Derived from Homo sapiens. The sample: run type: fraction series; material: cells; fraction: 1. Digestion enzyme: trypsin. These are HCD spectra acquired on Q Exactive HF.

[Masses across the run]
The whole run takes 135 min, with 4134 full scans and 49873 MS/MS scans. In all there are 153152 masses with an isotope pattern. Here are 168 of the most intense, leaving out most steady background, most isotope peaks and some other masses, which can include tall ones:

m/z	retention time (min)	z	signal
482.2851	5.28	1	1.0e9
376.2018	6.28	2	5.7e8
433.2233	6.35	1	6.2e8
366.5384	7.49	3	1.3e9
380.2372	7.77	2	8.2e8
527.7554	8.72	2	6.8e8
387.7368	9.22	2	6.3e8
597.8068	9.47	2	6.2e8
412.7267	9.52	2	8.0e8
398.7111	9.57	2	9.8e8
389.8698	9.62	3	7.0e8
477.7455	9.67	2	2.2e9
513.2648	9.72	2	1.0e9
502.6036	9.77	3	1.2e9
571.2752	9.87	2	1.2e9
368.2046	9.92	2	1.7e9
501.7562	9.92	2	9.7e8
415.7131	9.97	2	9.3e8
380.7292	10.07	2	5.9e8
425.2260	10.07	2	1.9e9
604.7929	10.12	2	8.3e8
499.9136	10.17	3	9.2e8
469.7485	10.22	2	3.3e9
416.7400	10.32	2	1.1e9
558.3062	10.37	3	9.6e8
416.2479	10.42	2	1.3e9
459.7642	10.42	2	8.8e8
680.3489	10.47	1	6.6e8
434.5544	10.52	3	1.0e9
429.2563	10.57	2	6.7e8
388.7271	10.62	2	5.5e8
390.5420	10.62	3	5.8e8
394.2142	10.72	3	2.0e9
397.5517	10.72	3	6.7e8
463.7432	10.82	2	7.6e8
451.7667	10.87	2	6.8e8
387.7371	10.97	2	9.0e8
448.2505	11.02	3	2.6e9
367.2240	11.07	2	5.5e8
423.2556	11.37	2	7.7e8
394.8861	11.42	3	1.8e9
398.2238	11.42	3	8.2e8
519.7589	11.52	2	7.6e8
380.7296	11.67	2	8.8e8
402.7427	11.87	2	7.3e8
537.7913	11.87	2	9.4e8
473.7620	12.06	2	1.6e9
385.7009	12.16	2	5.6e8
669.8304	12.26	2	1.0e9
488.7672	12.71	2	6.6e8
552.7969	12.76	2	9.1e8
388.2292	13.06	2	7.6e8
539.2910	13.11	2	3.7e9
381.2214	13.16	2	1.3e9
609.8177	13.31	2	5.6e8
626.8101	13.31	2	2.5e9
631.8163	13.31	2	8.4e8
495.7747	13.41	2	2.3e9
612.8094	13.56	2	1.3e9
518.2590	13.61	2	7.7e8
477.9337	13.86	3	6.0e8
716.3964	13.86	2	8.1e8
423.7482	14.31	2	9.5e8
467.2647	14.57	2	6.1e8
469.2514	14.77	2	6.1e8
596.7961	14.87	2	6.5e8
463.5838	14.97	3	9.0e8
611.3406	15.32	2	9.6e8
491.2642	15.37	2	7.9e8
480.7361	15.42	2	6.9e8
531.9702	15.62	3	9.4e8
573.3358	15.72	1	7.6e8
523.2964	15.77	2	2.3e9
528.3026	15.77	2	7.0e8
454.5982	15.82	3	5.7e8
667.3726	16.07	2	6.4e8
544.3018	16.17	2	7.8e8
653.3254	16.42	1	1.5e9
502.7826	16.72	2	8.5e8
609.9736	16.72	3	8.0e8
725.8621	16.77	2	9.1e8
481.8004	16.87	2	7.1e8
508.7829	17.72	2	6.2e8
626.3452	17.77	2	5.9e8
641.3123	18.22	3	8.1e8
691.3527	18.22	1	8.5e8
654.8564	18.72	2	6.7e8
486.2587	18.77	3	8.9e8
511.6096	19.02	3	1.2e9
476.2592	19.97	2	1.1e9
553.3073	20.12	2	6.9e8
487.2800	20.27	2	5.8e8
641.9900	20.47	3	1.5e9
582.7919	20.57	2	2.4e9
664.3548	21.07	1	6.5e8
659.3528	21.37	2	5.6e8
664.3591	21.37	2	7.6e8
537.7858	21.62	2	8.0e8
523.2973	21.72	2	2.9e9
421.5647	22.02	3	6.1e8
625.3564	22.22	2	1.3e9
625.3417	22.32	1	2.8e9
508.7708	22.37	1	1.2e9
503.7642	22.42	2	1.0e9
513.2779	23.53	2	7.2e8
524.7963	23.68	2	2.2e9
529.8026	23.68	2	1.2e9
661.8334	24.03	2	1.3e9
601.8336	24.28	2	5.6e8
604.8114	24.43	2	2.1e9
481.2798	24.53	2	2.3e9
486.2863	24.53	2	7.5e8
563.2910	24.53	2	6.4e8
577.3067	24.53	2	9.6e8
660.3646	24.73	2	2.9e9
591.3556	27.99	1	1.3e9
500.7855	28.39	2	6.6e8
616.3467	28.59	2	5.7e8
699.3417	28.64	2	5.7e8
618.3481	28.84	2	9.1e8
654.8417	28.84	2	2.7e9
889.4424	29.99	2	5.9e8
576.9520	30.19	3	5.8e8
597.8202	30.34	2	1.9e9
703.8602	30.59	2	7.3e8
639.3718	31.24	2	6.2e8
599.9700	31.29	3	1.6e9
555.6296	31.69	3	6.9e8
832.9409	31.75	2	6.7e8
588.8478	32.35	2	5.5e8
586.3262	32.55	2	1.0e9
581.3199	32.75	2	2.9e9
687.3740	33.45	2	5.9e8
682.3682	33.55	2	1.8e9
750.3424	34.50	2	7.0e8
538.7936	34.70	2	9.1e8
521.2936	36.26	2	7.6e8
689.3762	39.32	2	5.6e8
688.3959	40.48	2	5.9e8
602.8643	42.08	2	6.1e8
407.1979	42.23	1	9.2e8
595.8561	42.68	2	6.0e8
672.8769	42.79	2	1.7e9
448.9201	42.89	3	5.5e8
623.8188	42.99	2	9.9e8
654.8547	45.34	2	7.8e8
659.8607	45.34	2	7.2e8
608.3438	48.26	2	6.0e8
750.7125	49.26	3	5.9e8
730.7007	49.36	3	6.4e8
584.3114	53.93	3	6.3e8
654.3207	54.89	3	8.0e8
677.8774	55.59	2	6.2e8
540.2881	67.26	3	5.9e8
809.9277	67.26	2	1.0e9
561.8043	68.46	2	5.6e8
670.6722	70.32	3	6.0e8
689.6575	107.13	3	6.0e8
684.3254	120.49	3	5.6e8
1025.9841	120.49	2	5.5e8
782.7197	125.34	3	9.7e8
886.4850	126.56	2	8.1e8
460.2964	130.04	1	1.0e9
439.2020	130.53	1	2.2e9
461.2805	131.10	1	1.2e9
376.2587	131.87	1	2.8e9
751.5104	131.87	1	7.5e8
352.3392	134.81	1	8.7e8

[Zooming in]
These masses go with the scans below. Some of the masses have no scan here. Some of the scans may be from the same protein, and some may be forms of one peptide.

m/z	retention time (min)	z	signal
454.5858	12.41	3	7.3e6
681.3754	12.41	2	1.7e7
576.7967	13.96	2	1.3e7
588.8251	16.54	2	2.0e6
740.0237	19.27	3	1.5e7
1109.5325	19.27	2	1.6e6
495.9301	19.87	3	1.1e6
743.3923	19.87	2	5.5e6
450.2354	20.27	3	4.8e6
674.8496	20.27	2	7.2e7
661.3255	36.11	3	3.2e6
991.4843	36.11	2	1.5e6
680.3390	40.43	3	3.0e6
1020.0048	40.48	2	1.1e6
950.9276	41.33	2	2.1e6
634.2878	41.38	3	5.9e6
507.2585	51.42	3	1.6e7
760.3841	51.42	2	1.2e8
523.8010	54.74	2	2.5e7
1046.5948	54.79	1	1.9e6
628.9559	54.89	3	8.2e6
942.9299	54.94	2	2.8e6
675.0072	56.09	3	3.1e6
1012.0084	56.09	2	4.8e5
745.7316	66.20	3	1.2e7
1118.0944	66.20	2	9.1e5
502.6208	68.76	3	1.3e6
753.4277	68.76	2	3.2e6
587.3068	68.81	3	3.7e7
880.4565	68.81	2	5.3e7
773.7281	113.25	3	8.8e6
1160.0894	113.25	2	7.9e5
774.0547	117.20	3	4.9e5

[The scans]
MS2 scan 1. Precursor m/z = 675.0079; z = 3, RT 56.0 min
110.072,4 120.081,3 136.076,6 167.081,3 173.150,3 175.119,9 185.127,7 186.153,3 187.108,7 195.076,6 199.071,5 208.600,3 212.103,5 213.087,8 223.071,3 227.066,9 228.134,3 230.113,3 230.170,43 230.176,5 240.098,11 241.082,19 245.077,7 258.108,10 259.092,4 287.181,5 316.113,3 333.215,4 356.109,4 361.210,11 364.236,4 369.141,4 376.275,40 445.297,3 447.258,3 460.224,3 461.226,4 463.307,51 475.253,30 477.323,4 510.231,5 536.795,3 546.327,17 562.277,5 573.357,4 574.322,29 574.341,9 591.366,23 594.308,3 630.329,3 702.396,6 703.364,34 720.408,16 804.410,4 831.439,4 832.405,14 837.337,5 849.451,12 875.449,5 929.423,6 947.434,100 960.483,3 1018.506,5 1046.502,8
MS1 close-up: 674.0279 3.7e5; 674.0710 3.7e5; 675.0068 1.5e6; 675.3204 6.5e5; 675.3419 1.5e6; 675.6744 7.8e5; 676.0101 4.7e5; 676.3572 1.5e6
Peptide: (tmt)-MNVEEDVQEEQSK(tmt)
Confidence: 99%
Assigned peaks: {"227.066": "int. ED-H2O", "228.134": "int. VQ", "230.113": "int. QE-CO", "230.170": "tag ion", "240.098": "int. QE-H2O", "241.082": "int. EE-H2O", "245.077": "int. ED", "258.108": "int. QE", "259.092": "int. EE", "287.181": "y3-H2O++", "333.215": "a1", "361.210": "b1", "376.275": "y1", "445.297": "y2-H2O", "447.258": "a2", "463.307": "y2", "475.253": "b2", "546.327": "a3", "573.357": "y3-H2O", "574.322": "b3", "574.341": "y3-NH3", "591.366": "y3", "702.396": "y4-H2O", "703.364": "b4", "720.408": "y4", "804.410": "a5", "831.439": "y5-H2O", "832.405": "b5", "849.451": "y5", "929.423": "b6-H2O", "947.434": "b6", "960.483": "y6-NH3", "1018.506": "a7", "1046.502": "b7"}

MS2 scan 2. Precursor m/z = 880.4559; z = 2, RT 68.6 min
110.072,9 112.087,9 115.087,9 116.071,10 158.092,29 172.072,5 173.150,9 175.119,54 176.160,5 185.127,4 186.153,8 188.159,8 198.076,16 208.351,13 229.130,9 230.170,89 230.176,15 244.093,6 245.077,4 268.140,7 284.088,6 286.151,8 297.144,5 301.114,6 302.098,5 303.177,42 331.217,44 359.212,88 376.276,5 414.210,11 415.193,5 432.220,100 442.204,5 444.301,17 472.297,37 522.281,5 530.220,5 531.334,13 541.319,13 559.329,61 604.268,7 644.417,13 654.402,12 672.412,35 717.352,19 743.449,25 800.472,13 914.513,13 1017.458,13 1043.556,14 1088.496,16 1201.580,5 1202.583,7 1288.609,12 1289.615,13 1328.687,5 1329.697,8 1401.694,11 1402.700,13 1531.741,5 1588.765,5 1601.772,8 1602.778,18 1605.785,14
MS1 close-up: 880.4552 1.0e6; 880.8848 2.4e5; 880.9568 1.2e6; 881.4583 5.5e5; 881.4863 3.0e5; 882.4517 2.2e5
Peptide: (tmt)-ELSLAGNELGDEGAR
Confidence: 99%
Assigned peaks: {"112.087": "immonium R-NH3", "158.092": "y1-NH3", "172.072": "int. GN", "175.119": "y1", "185.127": "int. LA", "229.130": "y2-NH3", "230.170": "tag ion", "244.093": "int. NE", "245.077": "int. DE", "284.088": "int. GDE-H2O", "286.151": "y3-NH3", "301.114": "int. GNE", "302.098": "int. GDE", "303.177": "y3", "331.217": "a1", "359.212": "b1", "414.210": "y4-H2O", "415.193": "y4-NH3", "432.220": "y4", "444.301": "a2", "472.297": "b2", "530.220": "y5-NH3", "531.334": "a3", "541.319": "b3-H2O", "559.329": "b3", "604.268": "y6", "644.417": "a4", "654.402": "b4-H2O", "672.412": "b4", "717.352": "y7", "743.449": "b5", "800.472": "b6", "914.513": "b7", "1017.458": "y10", "1043.556": "b8", "1088.496": "y11", "1201.580": "y12", "1202.583": "y12 iso1", "1288.609": "y13", "1289.615": "y13 iso1", "1328.687": "b11", "1329.697": "b11 iso1", "1401.694": "y14", "1402.700": "y14 iso1"}

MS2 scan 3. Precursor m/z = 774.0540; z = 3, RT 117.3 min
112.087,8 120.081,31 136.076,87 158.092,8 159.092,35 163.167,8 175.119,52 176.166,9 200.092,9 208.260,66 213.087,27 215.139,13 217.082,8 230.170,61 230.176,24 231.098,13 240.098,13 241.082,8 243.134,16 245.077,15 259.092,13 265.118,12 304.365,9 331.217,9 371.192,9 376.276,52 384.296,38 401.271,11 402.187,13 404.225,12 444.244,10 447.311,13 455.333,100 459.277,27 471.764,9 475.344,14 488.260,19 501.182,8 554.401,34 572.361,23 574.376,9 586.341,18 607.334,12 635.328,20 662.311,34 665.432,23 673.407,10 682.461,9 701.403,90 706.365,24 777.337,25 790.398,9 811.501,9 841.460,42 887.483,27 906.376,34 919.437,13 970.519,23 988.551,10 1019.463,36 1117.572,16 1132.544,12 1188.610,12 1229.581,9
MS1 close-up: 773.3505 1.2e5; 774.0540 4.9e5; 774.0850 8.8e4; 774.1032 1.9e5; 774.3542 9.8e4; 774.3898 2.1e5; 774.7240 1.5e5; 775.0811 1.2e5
Peptide: (tmt)-TQLEWTEAILEDEQ(deam)TQR
Confidence: 85%
Lower-ranked matches: (tmt)-TQLEWTEAILEDEQTQ(deam)R 10%
The peaks do not settle the modification site.
Assigned peaks for the leading candidate: {"112.087": "immonium R-NH3", "158.092": "y1-NH3", "159.092": "immonium W", "175.119": "y1", "230.170": "tag ion", "331.217": "b1", "371.192": "int. QLE", "404.225": "y3", "459.277": "b2", "572.361": "b3", "662.311": "y5", "673.407": "a4", "701.403": "b4", "777.337": "y6", "887.483": "b5", "906.376": "y7", "970.519": "b6-H2O", "1019.463": "y8", "1117.572": "b7", "1132.544": "y9", "1188.610": "b8"}

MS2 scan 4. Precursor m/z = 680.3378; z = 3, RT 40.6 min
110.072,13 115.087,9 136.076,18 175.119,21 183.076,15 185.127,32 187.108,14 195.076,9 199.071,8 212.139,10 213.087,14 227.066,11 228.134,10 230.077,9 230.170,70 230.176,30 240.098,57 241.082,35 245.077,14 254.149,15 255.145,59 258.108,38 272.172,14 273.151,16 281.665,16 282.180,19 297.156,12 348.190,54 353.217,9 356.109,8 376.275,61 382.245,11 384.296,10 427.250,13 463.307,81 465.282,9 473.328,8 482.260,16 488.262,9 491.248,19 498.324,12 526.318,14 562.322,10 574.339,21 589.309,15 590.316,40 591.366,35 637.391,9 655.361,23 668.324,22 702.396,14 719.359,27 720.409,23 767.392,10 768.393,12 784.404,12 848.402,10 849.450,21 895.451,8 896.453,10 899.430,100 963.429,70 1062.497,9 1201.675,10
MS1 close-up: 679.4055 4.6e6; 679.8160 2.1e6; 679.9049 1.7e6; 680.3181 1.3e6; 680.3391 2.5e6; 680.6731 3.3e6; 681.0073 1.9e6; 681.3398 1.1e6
Against scan 1, the neutral mass is about 15.99 Da heavier. Shared peaks include scan 1's y1, y2, y3, y4 and y5. Shifted by that mass: that scan's b2 to 491.248, b3 to 590.316, b4 to 719.359, b5 to 848.402, b6 to 963.429.
Peptide: (tmt)-M(ox)NVEEDVQEEQSK(tmt)
Confidence: 99%
Assigned peaks: {"230.170": "tag ion", "376.275": "y1", "427.250": "b2-CH4SO", "463.307": "y2", "491.248": "b2", "526.318": "b3-CH4SO", "562.322": "a3", "574.339": "y3-NH3", "590.316": "b3", "591.366": "y3", "655.361": "b4-CH4SO", "702.396": "y4-H2O", "719.359": "b4", "720.409": "y4", "784.404": "b5-CH4SO", "848.402": "b5", "849.450": "y5", "899.430": "b6-CH4SO", "963.429": "b6", "1062.497": "b7"}

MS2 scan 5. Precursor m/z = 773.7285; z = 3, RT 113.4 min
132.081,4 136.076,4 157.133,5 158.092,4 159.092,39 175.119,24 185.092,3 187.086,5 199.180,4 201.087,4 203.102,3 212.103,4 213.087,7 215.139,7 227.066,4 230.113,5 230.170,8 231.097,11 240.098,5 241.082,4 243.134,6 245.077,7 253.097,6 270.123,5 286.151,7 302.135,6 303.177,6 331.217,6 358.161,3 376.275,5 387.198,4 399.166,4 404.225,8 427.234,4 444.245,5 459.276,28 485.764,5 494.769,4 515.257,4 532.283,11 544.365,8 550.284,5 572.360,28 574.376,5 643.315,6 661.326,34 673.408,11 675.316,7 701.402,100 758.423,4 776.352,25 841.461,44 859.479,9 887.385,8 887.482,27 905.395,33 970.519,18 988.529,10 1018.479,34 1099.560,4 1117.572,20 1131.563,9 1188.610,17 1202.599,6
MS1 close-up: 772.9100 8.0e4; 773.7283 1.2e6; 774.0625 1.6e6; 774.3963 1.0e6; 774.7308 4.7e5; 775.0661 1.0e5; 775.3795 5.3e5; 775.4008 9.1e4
Compared with scan 3, this peptide measures about 0.98 Da lighter. Recurring here: scan 3's b2, b3, b4, b5, b7, b8, y1 and y3. Shifted by that mass: scan 3's y5 to 661.326, y6 to 776.352, y7 to 905.395, y8 to 1018.479, y9 to 1131.563.
Peptide: (tmt)-TQLEWTEAILEDEQTQR
Confidence: 99%
Assigned peaks: {"158.092": "y1-NH3", "159.092": "immonium W", "175.119": "y1", "201.087": "int. EA", "203.102": "int. TE-CO", "212.103": "int. QT-H2O", "213.087": "int. TE-H2O", "215.139": "int. LE-CO", "227.066": "int. ED-H2O", "230.113": "int. QT", "230.170": "tag ion", "231.097": "int. TE", "243.134": "int. LE", "245.077": "int. ED", "286.151": "y2-NH3", "302.135": "int. TEA", "303.177": "y2", "331.217": "b1", "358.161": "int. LED", "387.198": "y3-NH3", "404.225": "y3", "459.276": "b2", "515.257": "y4-NH3", "532.283": "y4", "544.365": "a3", "572.360": "b3", "643.315": "y5-H2O", "661.326": "y5", "673.408": "a4", "701.402": "b4", "776.352": "y6", "887.385": "y7-H2O", "887.482": "b5", "905.395": "y7", "970.519": "b6-H2O", "988.529": "b6", "1018.479": "y8", "1099.560": "b7-H2O", "1117.572": "b7", "1131.563": "y9", "1188.610": "b8", "1202.599": "y10"}

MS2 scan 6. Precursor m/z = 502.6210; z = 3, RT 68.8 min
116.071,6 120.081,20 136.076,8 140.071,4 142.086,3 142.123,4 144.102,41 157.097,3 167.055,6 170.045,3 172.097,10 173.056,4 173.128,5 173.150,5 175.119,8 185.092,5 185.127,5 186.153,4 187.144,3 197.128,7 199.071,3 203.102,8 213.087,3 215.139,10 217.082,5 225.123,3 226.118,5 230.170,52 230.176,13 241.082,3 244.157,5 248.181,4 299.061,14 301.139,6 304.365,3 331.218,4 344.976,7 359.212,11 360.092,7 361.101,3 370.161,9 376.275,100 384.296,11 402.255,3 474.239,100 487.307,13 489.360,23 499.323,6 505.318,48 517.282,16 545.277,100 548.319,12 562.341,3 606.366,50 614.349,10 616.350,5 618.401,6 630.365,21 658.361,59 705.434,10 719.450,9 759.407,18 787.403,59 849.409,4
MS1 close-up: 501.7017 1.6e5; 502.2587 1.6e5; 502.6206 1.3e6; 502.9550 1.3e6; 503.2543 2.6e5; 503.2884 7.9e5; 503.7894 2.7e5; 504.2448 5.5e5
Peptide: (tmt)-EDALELTEK(tmt)
Confidence: 99%
Assigned peaks: {"185.127": "int. AL", "187.144": "int. LT-CO", "197.128": "int. LT-H2O", "215.139": "int. LT", "230.170": "tag ion", "244.157": "y2-H2O++", "331.218": "a1", "359.212": "b1", "376.275": "y1", "474.239": "b2", "487.307": "y2-H2O", "505.318": "y2", "517.282": "a3", "545.277": "b3", "606.366": "y3", "630.365": "a4", "658.361": "b4", "719.450": "y4", "759.407": "a5", "787.403": "b5"}

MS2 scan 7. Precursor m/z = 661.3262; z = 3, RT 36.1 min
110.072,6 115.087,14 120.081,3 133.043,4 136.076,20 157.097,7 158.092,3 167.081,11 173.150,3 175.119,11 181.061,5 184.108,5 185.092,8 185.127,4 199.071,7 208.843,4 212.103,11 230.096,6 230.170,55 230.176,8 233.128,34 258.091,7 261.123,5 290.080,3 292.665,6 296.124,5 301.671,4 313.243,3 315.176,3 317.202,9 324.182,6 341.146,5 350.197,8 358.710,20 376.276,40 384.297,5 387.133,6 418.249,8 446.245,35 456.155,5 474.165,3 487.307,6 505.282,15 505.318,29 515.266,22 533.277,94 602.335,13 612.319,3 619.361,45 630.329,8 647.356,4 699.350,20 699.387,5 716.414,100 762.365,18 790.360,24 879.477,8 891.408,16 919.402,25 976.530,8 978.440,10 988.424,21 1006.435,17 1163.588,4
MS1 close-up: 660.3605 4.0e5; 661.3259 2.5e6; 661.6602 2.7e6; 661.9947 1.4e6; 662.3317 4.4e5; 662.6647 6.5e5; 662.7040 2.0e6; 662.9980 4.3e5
Peptide: (tmt)-SESPC(cam)ESPYPNEK(tmt)
Confidence: 99%
Assigned peaks: {"133.043": "immonium C(cam)", "136.076": "immonium Y", "157.097": "int. SP-CO", "167.081": "int. SP-H2O", "184.108": "int. PN-CO", "185.092": "int. SP", "212.103": "int. PN", "230.096": "int. PC(cam)-CO", "230.170": "tag ion", "233.128": "int. PY-CO", "258.091": "int. PC(cam)", "261.123": "int. PY", "290.080": "int. C(cam)E", "301.671": "y3-NH3++", "317.202": "b1", "341.146": "int. PNE", "350.197": "y4-NH3++", "358.710": "y4++", "376.276": "y1", "387.133": "int. PC(cam)E", "418.249": "a2", "446.245": "b2", "474.165": "int. ESPC(cam)", "487.307": "y2-H2O", "505.282": "a3", "505.318": "y2", "515.266": "b3-H2O", "533.277": "b3", "602.335": "y3-NH3", "612.319": "b4-H2O", "619.361": "y3", "630.329": "b4", "699.387": "y4-NH3", "716.414": "y4", "762.365": "a5", "790.360": "b5", "879.477": "y5", "891.408": "a6", "919.402": "b6", "976.530": "y6", "978.440": "a7", "988.424": "b7-H2O", "1006.435": "b7"}

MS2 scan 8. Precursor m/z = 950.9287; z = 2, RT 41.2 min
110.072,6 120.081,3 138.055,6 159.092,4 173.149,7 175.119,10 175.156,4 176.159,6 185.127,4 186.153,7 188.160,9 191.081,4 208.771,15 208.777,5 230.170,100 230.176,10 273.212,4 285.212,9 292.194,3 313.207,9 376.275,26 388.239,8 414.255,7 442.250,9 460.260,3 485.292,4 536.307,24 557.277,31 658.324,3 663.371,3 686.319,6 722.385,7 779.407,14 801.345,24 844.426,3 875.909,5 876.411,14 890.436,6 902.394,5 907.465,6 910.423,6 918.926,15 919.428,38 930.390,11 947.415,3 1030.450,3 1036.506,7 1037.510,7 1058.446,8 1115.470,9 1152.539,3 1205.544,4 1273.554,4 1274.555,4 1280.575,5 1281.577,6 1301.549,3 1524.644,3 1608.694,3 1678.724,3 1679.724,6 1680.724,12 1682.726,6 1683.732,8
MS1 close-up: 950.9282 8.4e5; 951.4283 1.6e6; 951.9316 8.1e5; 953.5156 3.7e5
Peptide: (tmt)-M(ox)EDEDEQGWC(cam)K(tmt)
Confidence: 99%
Assigned peaks: {"159.092": "immonium W", "230.170": "tag ion", "376.275": "y1", "442.250": "b2-CH4SO", "536.307": "y2", "557.277": "b3-CH4SO", "686.319": "b4-CH4SO", "722.385": "y3", "779.407": "y4", "801.345": "b5-CH4SO", "890.436": "y5-NH3", "907.465": "y5", "918.926": "precursor-CH4SO++", "930.390": "b6-CH4SO", "1036.506": "y6", "1037.510": "y6 iso1", "1058.446": "b7-CH4SO", "1115.470": "b8-CH4SO", "1280.575": "y8", "1281.577": "y8 iso1", "1301.549": "b9-CH4SO", "1524.644": "y10"}

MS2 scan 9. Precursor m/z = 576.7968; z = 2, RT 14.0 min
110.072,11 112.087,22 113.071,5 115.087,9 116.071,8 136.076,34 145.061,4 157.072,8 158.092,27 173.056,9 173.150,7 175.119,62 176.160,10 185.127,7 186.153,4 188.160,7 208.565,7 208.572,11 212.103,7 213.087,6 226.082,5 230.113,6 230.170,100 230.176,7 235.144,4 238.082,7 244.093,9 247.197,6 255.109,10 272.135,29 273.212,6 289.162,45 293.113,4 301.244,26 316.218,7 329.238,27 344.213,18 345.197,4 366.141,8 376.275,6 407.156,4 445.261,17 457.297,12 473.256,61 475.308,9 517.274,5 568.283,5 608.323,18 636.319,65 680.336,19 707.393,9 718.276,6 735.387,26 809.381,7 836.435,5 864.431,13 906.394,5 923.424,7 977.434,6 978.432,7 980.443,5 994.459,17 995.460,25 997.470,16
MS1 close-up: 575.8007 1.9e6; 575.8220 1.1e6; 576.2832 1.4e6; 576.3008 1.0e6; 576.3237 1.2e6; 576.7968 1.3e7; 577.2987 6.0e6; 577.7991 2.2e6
Peptide: (tmt)-NEYVENR
Confidence: 99%
Assigned peaks: {"112.087": "immonium R-NH3", "136.076": "immonium Y", "158.092": "y1-NH3", "175.119": "y1", "226.082": "int. EN-H2O", "230.170": "tag ion", "244.093": "int. EN", "272.135": "y2-NH3", "289.162": "y2", "293.113": "int. EY", "316.218": "a1", "344.213": "b1", "445.261": "a2", "473.256": "b2", "517.274": "y4", "568.283": "precursor-NH3++", "608.323": "a3", "636.319": "b3", "680.336": "y5", "707.393": "a4", "735.387": "b4", "809.381": "y6", "836.435": "a5", "864.431": "b5"}

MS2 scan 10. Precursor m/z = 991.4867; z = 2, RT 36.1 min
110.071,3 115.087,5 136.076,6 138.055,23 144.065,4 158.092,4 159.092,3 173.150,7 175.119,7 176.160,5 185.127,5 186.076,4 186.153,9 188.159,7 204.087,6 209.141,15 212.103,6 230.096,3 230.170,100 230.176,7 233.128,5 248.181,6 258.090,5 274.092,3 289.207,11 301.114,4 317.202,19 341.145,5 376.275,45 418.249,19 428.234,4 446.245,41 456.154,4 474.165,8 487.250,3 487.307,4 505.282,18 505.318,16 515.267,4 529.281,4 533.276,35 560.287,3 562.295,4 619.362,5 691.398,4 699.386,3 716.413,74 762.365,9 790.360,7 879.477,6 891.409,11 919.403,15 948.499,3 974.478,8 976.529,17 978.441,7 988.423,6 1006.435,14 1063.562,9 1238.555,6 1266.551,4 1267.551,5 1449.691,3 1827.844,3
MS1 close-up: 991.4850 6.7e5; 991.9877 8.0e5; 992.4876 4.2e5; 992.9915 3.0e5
The same neutral mass as scan 7, at another charge and at about the same time. Recurring here: that scan's b6, b7, y1, y2, y3, y4, y5 and y6.
Peptide: (tmt)-SESPC(cam)ESPYPNEK(tmt)
Confidence: 99%
Assigned peaks: {"136.076": "immonium Y", "212.103": "int. PN", "230.096": "int. PC(cam)-CO", "230.170": "tag ion", "258.090": "int. PC(cam)", "289.207": "a1", "317.202": "b1", "341.145": "int. PNE", "376.275": "y1", "418.249": "a2", "428.234": "b2-H2O", "446.245": "b2", "474.165": "int. ESPC(cam)", "487.307": "y2-H2O", "505.282": "a3", "505.318": "y2", "515.267": "b3-H2O", "533.276": "b3", "619.362": "y3", "699.386": "y4-NH3", "716.413": "y4", "762.365": "a5", "790.360": "b5", "879.477": "y5", "891.409": "a6", "919.403": "b6", "976.529": "y6", "978.441": "a7", "988.423": "b7-H2O", "1006.435": "b7", "1063.562": "y7", "1238.555": "a9", "1266.551": "b9", "1267.551": "b9 iso1", "1449.691": "y10"}

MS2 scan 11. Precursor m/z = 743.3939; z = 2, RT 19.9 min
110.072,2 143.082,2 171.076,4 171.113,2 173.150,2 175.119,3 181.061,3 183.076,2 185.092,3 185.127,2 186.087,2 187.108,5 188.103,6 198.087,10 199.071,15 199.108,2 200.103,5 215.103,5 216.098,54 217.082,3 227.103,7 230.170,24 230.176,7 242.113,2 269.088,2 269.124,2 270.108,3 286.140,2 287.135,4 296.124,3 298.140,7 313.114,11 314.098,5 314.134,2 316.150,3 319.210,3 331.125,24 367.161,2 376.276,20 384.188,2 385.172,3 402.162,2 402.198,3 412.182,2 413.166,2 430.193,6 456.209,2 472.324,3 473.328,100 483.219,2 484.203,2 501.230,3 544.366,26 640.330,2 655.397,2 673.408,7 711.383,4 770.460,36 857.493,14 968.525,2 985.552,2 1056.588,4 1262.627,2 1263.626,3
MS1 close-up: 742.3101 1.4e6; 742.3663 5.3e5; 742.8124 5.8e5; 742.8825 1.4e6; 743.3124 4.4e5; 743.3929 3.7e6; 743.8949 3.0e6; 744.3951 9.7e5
Peptide: NTDVAQSPEAPK(tmt)
Confidence: 99%
Assigned peaks: {"171.113": "int. VA", "185.092": "int. SP", "187.108": "int. DV-CO", "188.103": "a2", "198.087": "b2-H2O", "199.071": "b2-NH3", "199.108": "int. PE-CO", "200.103": "int. AQ", "215.103": "int. DV", "216.098": "b2", "217.082": "int. TD", "227.103": "int. PE", "230.170": "tag ion", "269.124": "int. AQS-H2O", "286.140": "int. DVA", "287.135": "int. AQS", "296.124": "int. SPE-H2O", "298.140": "int. PEA", "313.114": "b3-H2O", "314.098": "b3-NH3", "314.134": "int. SPE", "316.150": "int. TDV", "331.125": "b3", "376.276": "y1", "384.188": "int. AQSP", "385.172": "int. SPEA", "402.198": "a4", "412.182": "b4-H2O", "413.166": "b4-NH3", "430.193": "b4", "473.328": "y2", "483.219": "b5-H2O", "484.203": "b5-NH3", "501.230": "b5", "544.366": "y3", "655.397": "y4-H2O", "673.408": "y4", "770.460": "y5", "857.493": "y6", "968.525": "y7-NH3", "985.552": "y7", "1056.588": "y8"}

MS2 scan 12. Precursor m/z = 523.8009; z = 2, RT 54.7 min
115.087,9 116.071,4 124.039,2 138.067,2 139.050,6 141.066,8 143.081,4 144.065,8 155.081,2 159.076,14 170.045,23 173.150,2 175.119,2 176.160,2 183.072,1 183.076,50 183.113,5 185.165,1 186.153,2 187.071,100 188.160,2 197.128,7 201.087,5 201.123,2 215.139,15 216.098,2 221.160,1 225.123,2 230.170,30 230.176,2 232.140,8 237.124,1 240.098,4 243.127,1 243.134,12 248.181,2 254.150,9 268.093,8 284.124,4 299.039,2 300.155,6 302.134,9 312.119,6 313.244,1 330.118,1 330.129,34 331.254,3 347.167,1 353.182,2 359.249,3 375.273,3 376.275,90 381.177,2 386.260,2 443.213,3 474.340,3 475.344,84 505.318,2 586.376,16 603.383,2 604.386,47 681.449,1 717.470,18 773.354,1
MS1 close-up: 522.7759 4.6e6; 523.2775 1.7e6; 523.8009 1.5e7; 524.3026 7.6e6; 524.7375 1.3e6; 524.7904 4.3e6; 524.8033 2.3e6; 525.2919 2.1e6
Peptide: (ac)-TGELEVK(tmt)
Confidence: 99%
Assigned peaks: {"116.071": "a1", "144.065": "b1", "159.076": "int. GE-CO", "183.076": "b2-H2O", "187.071": "int. GE", "201.087": "b2", "215.139": "int. EL-CO", "225.123": "int. EL-H2O", "230.170": "tag ion", "243.134": "int. EL", "300.155": "int. GEL", "302.134": "a3", "312.119": "b3-H2O", "330.129": "b3", "359.249": "y1-NH3", "376.275": "y1", "443.213": "b4", "475.344": "y2", "586.376": "y3-H2O", "604.386": "y3", "717.470": "y4"}

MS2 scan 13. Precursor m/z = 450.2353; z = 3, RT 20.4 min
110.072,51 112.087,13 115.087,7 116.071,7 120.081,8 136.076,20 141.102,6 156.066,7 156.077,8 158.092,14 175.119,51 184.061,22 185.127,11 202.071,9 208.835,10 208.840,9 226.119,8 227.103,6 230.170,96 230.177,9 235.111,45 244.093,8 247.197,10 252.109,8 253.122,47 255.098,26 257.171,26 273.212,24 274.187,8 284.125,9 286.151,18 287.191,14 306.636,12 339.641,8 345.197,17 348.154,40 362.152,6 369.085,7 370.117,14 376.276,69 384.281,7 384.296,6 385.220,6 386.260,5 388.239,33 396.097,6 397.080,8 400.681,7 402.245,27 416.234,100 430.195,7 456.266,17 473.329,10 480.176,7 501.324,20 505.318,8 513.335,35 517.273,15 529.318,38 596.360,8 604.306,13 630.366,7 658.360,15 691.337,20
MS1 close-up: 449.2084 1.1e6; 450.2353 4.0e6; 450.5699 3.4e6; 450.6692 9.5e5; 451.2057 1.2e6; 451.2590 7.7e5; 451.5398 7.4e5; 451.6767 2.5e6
Peptide: (tmt)-GELESSDQVR
Confidence: 99%
Assigned peaks: {"112.087": "immonium R-NH3", "158.092": "y1-NH3", "175.119": "y1", "230.170": "tag ion", "274.187": "y2", "287.191": "b1", "385.220": "y3-NH3", "388.239": "a2", "402.245": "y3", "416.234": "b2", "430.195": "int. SDQV", "501.324": "a3", "517.273": "y4", "529.318": "b3", "604.306": "y5", "630.366": "a4", "658.360": "b4", "691.337": "y6"}

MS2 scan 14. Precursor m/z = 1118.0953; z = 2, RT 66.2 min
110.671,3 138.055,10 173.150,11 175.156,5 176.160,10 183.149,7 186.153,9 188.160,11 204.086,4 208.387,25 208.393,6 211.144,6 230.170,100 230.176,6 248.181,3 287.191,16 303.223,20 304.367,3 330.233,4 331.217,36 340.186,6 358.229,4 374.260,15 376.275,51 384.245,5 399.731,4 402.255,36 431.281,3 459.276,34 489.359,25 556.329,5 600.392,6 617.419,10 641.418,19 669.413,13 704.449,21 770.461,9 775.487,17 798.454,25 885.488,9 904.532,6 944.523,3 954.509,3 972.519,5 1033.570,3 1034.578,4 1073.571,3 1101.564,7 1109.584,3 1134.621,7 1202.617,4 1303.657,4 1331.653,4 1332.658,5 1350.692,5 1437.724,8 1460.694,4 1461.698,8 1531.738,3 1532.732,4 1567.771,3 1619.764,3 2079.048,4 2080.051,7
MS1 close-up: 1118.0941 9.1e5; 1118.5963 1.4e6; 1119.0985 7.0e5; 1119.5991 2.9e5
Peptide: (tmt)-TAGPLESSETEEASQLK(tmt)
Confidence: 99%
Assigned peaks: {"183.149": "int. PL-CO", "211.144": "int. PL", "230.170": "tag ion", "303.223": "a1", "331.217": "b1", "340.186": "int. PLE", "374.260": "a2", "376.275": "y1", "384.245": "b2-H2O", "402.255": "b2", "431.281": "a3", "459.276": "b3", "489.359": "y2", "556.329": "b4", "600.392": "y3-NH3", "617.419": "y3", "641.418": "a5", "669.413": "b5", "704.449": "y4", "770.461": "a6", "775.487": "y5", "798.454": "b6", "885.488": "b7", "904.532": "y6", "944.523": "a8", "954.509": "b8-H2O", "972.519": "b8", "1033.570": "y7", "1073.571": "a9", "1101.564": "b9", "1109.584": "precursor-NH3++", "1134.621": "y8", "1202.617": "b10", "1303.657": "a11", "1331.653": "b11", "1332.658": "b11 iso1", "1350.692": "y10", "1437.724": "y11", "1460.694": "b12", "1531.738": "b13", "1532.732": "b13 iso1"}

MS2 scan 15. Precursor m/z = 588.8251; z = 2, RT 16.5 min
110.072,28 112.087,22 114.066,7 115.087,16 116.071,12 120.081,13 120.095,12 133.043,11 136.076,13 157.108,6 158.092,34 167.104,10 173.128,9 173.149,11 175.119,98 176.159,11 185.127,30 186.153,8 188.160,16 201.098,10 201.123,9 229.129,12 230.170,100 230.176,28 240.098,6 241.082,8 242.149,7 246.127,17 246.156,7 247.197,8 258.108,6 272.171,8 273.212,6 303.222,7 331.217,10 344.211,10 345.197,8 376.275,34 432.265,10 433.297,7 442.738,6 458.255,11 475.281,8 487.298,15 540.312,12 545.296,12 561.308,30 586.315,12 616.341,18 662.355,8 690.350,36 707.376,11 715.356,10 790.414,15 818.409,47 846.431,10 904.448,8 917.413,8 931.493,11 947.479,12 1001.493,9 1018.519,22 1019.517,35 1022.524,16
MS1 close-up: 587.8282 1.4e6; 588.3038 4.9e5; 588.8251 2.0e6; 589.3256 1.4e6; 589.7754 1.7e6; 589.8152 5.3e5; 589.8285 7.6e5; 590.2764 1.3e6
Peptide: (tmt)-TTQ(deam)EQLAR
Confidence: 99%
Assigned peaks: {"112.087": "immonium R-NH3", "157.108": "y1-H2O", "158.092": "y1-NH3", "175.119": "y1", "229.129": "y2-NH3", "230.170": "tag ion", "246.156": "y2", "303.222": "a1", "331.217": "b1", "432.265": "b2", "487.298": "y4", "561.308": "b3", "616.341": "y5", "662.355": "a4", "690.350": "b4", "790.414": "a5", "818.409": "b5", "846.431": "y7", "931.493": "b6"}

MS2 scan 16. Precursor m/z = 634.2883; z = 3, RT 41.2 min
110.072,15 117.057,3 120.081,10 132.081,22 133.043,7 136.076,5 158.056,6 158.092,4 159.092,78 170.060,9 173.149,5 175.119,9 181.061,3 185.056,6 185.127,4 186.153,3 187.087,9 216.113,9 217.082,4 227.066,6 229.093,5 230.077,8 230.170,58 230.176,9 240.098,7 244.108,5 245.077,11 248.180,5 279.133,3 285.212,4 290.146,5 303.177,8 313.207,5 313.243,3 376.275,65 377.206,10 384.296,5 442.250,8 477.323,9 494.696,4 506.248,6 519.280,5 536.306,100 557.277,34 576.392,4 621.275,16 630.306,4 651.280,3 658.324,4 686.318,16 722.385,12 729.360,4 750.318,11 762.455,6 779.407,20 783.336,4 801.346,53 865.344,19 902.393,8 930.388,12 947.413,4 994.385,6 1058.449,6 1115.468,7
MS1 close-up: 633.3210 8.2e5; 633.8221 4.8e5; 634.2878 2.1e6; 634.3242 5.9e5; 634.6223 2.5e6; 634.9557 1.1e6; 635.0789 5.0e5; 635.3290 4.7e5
Same neutral mass as scan 8, at another charge and at about the same time. Recurring here: scan 8's y1, y2, y3 and y4.
Peptide: (tmt)-M(ox)EDEDEQGWC(cam)K(tmt)
Confidence: 99%
Assigned peaks: {"133.043": "immonium C(cam)", "159.092": "immonium W", "216.113": "int. GW-CO", "217.082": "int. ED-CO", "227.066": "int. ED-H2O", "230.170": "tag ion", "244.108": "int. GW", "245.077": "int. ED", "376.275": "y1", "377.206": "b1", "442.250": "b2-CH4SO", "506.248": "b2", "519.280": "y2-NH3", "536.306": "y2", "557.277": "b3-CH4SO", "621.275": "b3", "686.318": "b4-CH4SO", "722.385": "y3", "750.318": "b4", "779.407": "y4", "801.346": "b5-CH4SO", "865.344": "b5", "930.388": "b6-CH4SO", "994.385": "b6", "1058.449": "b7-CH4SO", "1115.468": "b8-CH4SO"}

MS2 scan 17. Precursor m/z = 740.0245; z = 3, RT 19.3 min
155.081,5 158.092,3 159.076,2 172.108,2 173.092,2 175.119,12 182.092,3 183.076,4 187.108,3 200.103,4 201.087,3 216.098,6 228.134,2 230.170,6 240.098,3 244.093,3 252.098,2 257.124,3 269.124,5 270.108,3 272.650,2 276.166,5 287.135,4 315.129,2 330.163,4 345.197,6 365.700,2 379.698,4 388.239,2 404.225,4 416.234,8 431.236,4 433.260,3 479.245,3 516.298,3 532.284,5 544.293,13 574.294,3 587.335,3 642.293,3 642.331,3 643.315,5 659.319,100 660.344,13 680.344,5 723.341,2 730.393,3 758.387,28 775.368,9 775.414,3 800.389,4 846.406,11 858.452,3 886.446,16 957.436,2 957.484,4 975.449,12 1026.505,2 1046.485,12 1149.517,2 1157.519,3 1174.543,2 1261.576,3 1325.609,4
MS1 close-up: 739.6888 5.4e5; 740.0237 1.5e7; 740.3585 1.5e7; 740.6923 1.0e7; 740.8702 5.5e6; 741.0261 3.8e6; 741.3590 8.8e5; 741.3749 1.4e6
Peptide: (tmt)-DAQDVQASQAEADQQQTR
Confidence: 99%
Assigned peaks: {"158.092": "y1-NH3", "159.076": "int. AS", "172.108": "int. AQ-CO", "173.092": "int. AE-CO", "175.119": "y1", "183.076": "int. AE-H2O", "200.103": "int. AQ", "201.087": "int. AE", "216.098": "int. SQ", "228.134": "int. VQ", "230.170": "tag ion", "244.093": "int. QD", "257.124": "int. QQ", "269.124": "int. QAS-H2O", "276.166": "y2", "287.135": "int. QAS", "315.129": "int. AQD", "345.197": "b1", "388.239": "a2", "404.225": "y3", "416.234": "b2", "516.298": "a3", "532.284": "y4", "544.293": "b3", "642.293": "b4-NH3", "642.331": "y5-H2O", "643.315": "y5-NH3", "659.319": "b4", "660.344": "y5", "730.393": "a5", "758.387": "b5", "775.368": "y6", "846.406": "y7", "858.452": "a6", "886.446": "b6", "957.436": "y8-H2O", "957.484": "b7", "975.449": "y8", "1026.505": "b8-H2O", "1046.485": "y9", "1157.519": "y10-NH3", "1174.543": "y10", "1261.576": "y11"}
Probably mixed in: (tmt)-TYGEPESAGPSR/2 at m/z 740.37, with y6 574.294, b4 680.344, y8 800.389, y11 1149.517

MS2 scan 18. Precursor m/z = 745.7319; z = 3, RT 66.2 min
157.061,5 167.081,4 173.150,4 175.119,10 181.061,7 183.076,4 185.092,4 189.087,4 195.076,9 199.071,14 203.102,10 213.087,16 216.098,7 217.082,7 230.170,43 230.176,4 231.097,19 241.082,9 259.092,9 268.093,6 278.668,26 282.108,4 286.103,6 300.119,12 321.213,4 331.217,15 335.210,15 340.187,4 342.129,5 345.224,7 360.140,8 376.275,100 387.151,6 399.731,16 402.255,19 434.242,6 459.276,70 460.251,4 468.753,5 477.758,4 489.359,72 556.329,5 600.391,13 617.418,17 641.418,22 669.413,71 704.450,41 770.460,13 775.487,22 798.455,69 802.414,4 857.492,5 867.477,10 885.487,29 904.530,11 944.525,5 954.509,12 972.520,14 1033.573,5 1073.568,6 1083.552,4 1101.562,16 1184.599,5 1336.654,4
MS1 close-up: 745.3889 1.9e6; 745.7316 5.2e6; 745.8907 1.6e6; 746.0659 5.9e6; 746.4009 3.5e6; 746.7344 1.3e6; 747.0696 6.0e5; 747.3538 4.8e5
Same neutral mass as scan 14, in a different charge state and at about the same time. Recurring here: that scan's b9, y1, y2, y3, y4, y5, y6 and y7.
Peptide: (tmt)-TAGPLESSETEEASQLK(tmt)
Confidence: 99%
Assigned peaks: {"189.087": "int. ES-CO", "199.071": "int. ES-H2O", "203.102": "int. ET-CO", "213.087": "int. ET-H2O", "216.098": "int. SQ", "217.082": "int. ES", "230.170": "tag ion", "231.097": "int. ET", "241.082": "int. EE-H2O", "259.092": "int. EE", "331.217": "b1", "340.187": "int. PLE", "342.129": "int. ETE-H2O", "360.140": "int. ETE", "376.275": "y1", "402.255": "b2", "459.276": "b3", "489.359": "y2", "556.329": "b4", "600.391": "y3-NH3", "617.418": "y3", "641.418": "a5", "669.413": "b5", "704.450": "y4", "770.460": "a6", "775.487": "y5", "798.455": "b6", "857.492": "a7", "867.477": "b7-H2O", "885.487": "b7", "904.530": "y6", "944.525": "a8", "954.509": "b8-H2O", "972.520": "b8", "1033.573": "y7", "1073.568": "a9", "1083.552": "b9-H2O", "1101.562": "b9", "1184.599": "b10-H2O"}

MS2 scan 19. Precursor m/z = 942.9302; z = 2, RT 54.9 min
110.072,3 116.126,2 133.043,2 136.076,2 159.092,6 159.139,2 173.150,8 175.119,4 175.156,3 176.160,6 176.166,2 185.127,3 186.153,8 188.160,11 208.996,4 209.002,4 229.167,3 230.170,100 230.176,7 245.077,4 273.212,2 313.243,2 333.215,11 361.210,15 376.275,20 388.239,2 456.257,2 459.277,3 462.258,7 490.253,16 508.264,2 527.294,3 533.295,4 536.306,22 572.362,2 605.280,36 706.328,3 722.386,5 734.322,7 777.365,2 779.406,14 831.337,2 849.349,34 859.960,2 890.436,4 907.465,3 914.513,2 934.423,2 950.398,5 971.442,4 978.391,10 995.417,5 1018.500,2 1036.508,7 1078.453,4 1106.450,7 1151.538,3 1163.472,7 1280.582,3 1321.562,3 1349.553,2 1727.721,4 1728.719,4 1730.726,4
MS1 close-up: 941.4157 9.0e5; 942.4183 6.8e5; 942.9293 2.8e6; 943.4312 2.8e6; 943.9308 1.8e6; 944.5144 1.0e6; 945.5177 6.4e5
Compared with scan 8, this peptide measures about 16.00 Da lighter. Recurring here: scan 8's y1, y2, y3, y4, y5, y6 and y8.
Peptide: (tmt)-MEDEDEQGWC(cam)K(tmt)
Confidence: 99%
Assigned peaks: {"133.043": "immonium C(cam)", "159.092": "immonium W", "230.170": "tag ion", "245.077": "int. ED", "333.215": "a1", "361.210": "b1", "376.275": "y1", "462.258": "a2", "490.253": "b2", "536.306": "y2", "605.280": "b3", "706.328": "a4", "722.386": "y3", "734.322": "b4", "779.406": "y4", "831.337": "b5-H2O", "849.349": "b5", "890.436": "y5-NH3", "907.465": "y5", "934.423": "precursor-NH3++", "950.398": "a6", "978.391": "b6", "1018.500": "y6-H2O", "1036.508": "y6", "1078.453": "a7", "1106.450": "b7", "1151.538": "y7", "1163.472": "b8", "1280.582": "y8", "1321.562": "a9", "1349.553": "b9"}

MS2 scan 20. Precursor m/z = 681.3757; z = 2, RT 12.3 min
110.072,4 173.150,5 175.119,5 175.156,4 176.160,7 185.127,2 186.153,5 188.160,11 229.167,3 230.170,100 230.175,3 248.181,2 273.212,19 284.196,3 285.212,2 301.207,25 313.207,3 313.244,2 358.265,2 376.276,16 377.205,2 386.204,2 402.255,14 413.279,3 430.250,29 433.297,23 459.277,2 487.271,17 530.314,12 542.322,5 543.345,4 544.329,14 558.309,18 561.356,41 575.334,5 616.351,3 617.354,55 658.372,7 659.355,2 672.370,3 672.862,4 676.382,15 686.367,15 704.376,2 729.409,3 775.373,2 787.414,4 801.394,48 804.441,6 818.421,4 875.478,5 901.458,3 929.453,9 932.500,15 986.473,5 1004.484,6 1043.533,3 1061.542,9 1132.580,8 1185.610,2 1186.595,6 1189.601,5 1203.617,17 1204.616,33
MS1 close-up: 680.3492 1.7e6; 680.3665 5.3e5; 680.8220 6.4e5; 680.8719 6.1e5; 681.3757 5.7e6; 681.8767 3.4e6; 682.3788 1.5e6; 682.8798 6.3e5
Peptide: (tmt)-AEGAQN(deam)QGK(tmt)
Confidence: 99%
Assigned peaks: {"230.170": "tag ion", "273.212": "a1", "301.207": "b1", "358.265": "y1-H2O", "376.276": "y1", "402.255": "a2", "430.250": "b2", "433.297": "y2", "459.277": "a3", "487.271": "b3", "530.314": "a4", "543.345": "y3-H2O", "544.329": "y3-NH3", "558.309": "b4", "561.356": "y3", "658.372": "y4-H2O", "659.355": "y4-NH3", "672.370": "precursor-H2O++", "672.862": "precursor-NH3++", "676.382": "y4", "686.367": "b5", "787.414": "y5-NH3", "801.394": "b6", "804.441": "y5", "875.478": "y6", "901.458": "a7", "929.453": "b7", "932.500": "y7", "986.473": "b8", "1043.533": "y8-H2O", "1061.542": "y8"}

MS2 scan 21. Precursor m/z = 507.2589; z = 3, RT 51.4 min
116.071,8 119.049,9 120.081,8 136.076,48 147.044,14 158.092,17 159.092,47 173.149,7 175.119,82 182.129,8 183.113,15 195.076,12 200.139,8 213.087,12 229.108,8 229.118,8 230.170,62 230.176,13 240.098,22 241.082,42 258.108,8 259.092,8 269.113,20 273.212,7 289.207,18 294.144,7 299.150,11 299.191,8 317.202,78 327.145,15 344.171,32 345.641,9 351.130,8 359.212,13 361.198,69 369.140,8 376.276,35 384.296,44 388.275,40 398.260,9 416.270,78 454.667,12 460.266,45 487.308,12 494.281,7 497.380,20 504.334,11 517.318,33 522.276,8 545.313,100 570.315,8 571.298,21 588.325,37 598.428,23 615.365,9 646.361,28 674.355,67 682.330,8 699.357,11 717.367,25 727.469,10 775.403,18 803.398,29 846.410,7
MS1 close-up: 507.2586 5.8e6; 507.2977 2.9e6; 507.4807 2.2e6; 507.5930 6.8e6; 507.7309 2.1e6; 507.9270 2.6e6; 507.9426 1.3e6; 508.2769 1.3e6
Peptide: (tmt)-SVEEEEQVWR
Confidence: 99%
Assigned peaks: {"158.092": "y1-NH3", "159.092": "immonium W", "175.119": "y1", "229.118": "int. VE", "230.170": "tag ion", "240.098": "int. EQ-H2O", "241.082": "int. EE-H2O", "258.108": "int. EQ", "259.092": "int. EE", "289.207": "a1", "317.202": "b1", "344.171": "y2-NH3", "361.198": "y2", "388.275": "a2", "398.260": "b2-H2O", "416.270": "b2", "460.266": "y3", "517.318": "a3", "545.313": "b3", "570.315": "y4-H2O", "571.298": "y4-NH3", "588.325": "y4", "646.361": "a4", "674.355": "b4", "699.357": "y5-H2O", "717.367": "y5", "775.403": "a5", "803.398": "b5", "846.410": "y6"}

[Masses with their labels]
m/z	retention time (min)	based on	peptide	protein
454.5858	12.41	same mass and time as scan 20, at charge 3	(tmt)-AEGAQN(deam)QGK(tmt)	RRBP1
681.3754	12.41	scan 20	(tmt)-AEGAQN(deam)QGK(tmt)	RRBP1
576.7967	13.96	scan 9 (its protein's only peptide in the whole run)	(tmt)-NEYVENR	CMC2 (rests on one peptide)
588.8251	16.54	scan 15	(tmt)-TTQ(deam)EQLAR	RRBP1
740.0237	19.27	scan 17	(tmt)-DAQDVQASQAEADQQQTR	RRBP1
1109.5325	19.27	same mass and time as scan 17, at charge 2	(tmt)-DAQDVQASQAEADQQQTR	RRBP1
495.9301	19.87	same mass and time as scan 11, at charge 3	NTDVAQSPEAPK(tmt)	RRBP1
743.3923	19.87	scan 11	NTDVAQSPEAPK(tmt)	RRBP1
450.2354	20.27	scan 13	(tmt)-GELESSDQVR	RRBP1
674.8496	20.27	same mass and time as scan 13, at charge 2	(tmt)-GELESSDQVR	RRBP1
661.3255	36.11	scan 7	(tmt)-SESPC(cam)ESPYPNEK(tmt)	THOC2
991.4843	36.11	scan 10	(tmt)-SESPC(cam)ESPYPNEK(tmt)	THOC2
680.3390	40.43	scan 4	(tmt)-M(ox)NVEEDVQEEQSK(tmt)	NOP14
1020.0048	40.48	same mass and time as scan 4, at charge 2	(tmt)-M(ox)NVEEDVQEEQSK(tmt)	NOP14
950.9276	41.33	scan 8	(tmt)-M(ox)EDEDEQGWC(cam)K(tmt)	PACSIN2
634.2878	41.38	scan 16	(tmt)-M(ox)EDEDEQGWC(cam)K(tmt)	PACSIN2
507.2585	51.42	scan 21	(tmt)-SVEEEEQVWR	RRBP1
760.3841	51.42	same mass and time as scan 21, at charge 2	(tmt)-SVEEEEQVWR	RRBP1
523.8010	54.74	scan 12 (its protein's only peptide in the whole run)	(ac)-TGELEVK(tmt)	LGALS2 (rests on one peptide)
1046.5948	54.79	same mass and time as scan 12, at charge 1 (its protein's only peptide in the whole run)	(ac)-TGELEVK(tmt)	LGALS2 (rests on one peptide)
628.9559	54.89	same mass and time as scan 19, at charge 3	(tmt)-MEDEDEQGWC(cam)K(tmt)	PACSIN2
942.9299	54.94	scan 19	(tmt)-MEDEDEQGWC(cam)K(tmt)	PACSIN2
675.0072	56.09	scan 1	(tmt)-MNVEEDVQEEQSK(tmt)	NOP14
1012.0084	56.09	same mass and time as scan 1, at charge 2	(tmt)-MNVEEDVQEEQSK(tmt)	NOP14
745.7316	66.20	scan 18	(tmt)-TAGPLESSETEEASQLK(tmt)	RRBP1
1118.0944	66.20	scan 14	(tmt)-TAGPLESSETEEASQLK(tmt)	RRBP1
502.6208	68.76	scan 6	(tmt)-EDALELTEK(tmt)	NOP14
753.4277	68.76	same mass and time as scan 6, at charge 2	(tmt)-EDALELTEK(tmt)	NOP14
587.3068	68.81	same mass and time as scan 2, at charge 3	(tmt)-ELSLAGNELGDEGAR	RNH1
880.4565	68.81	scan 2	(tmt)-ELSLAGNELGDEGAR	RNH1
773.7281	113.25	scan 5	(tmt)-TQLEWTEAILEDEQTQR	RRBP1
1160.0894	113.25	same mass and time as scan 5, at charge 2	(tmt)-TQLEWTEAILEDEQTQR	RRBP1
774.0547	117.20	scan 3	(tmt)-TQLEWTEAILEDEQ(deam)TQR (site uncertain)	RRBP1

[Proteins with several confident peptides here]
- Scans 1, 4 and 6: 2 peptides of Nucleolar protein 14 (NOP14, P78316). These scans cover residues 212-220 and 338-350 of its 857 residues.
- Scans 3, 5, 11, 13, 14, 15, 17, 18, 20 and 21: 8 peptides of Ribosome-binding protein 1 (RRBP1, Q9P2E9). These scans cover residues 262-270, 609-620, 971-988, 1148-1157, 1186-1195, 1292-1308, 1334-1350 and 1376-1383 of its 1410 residues.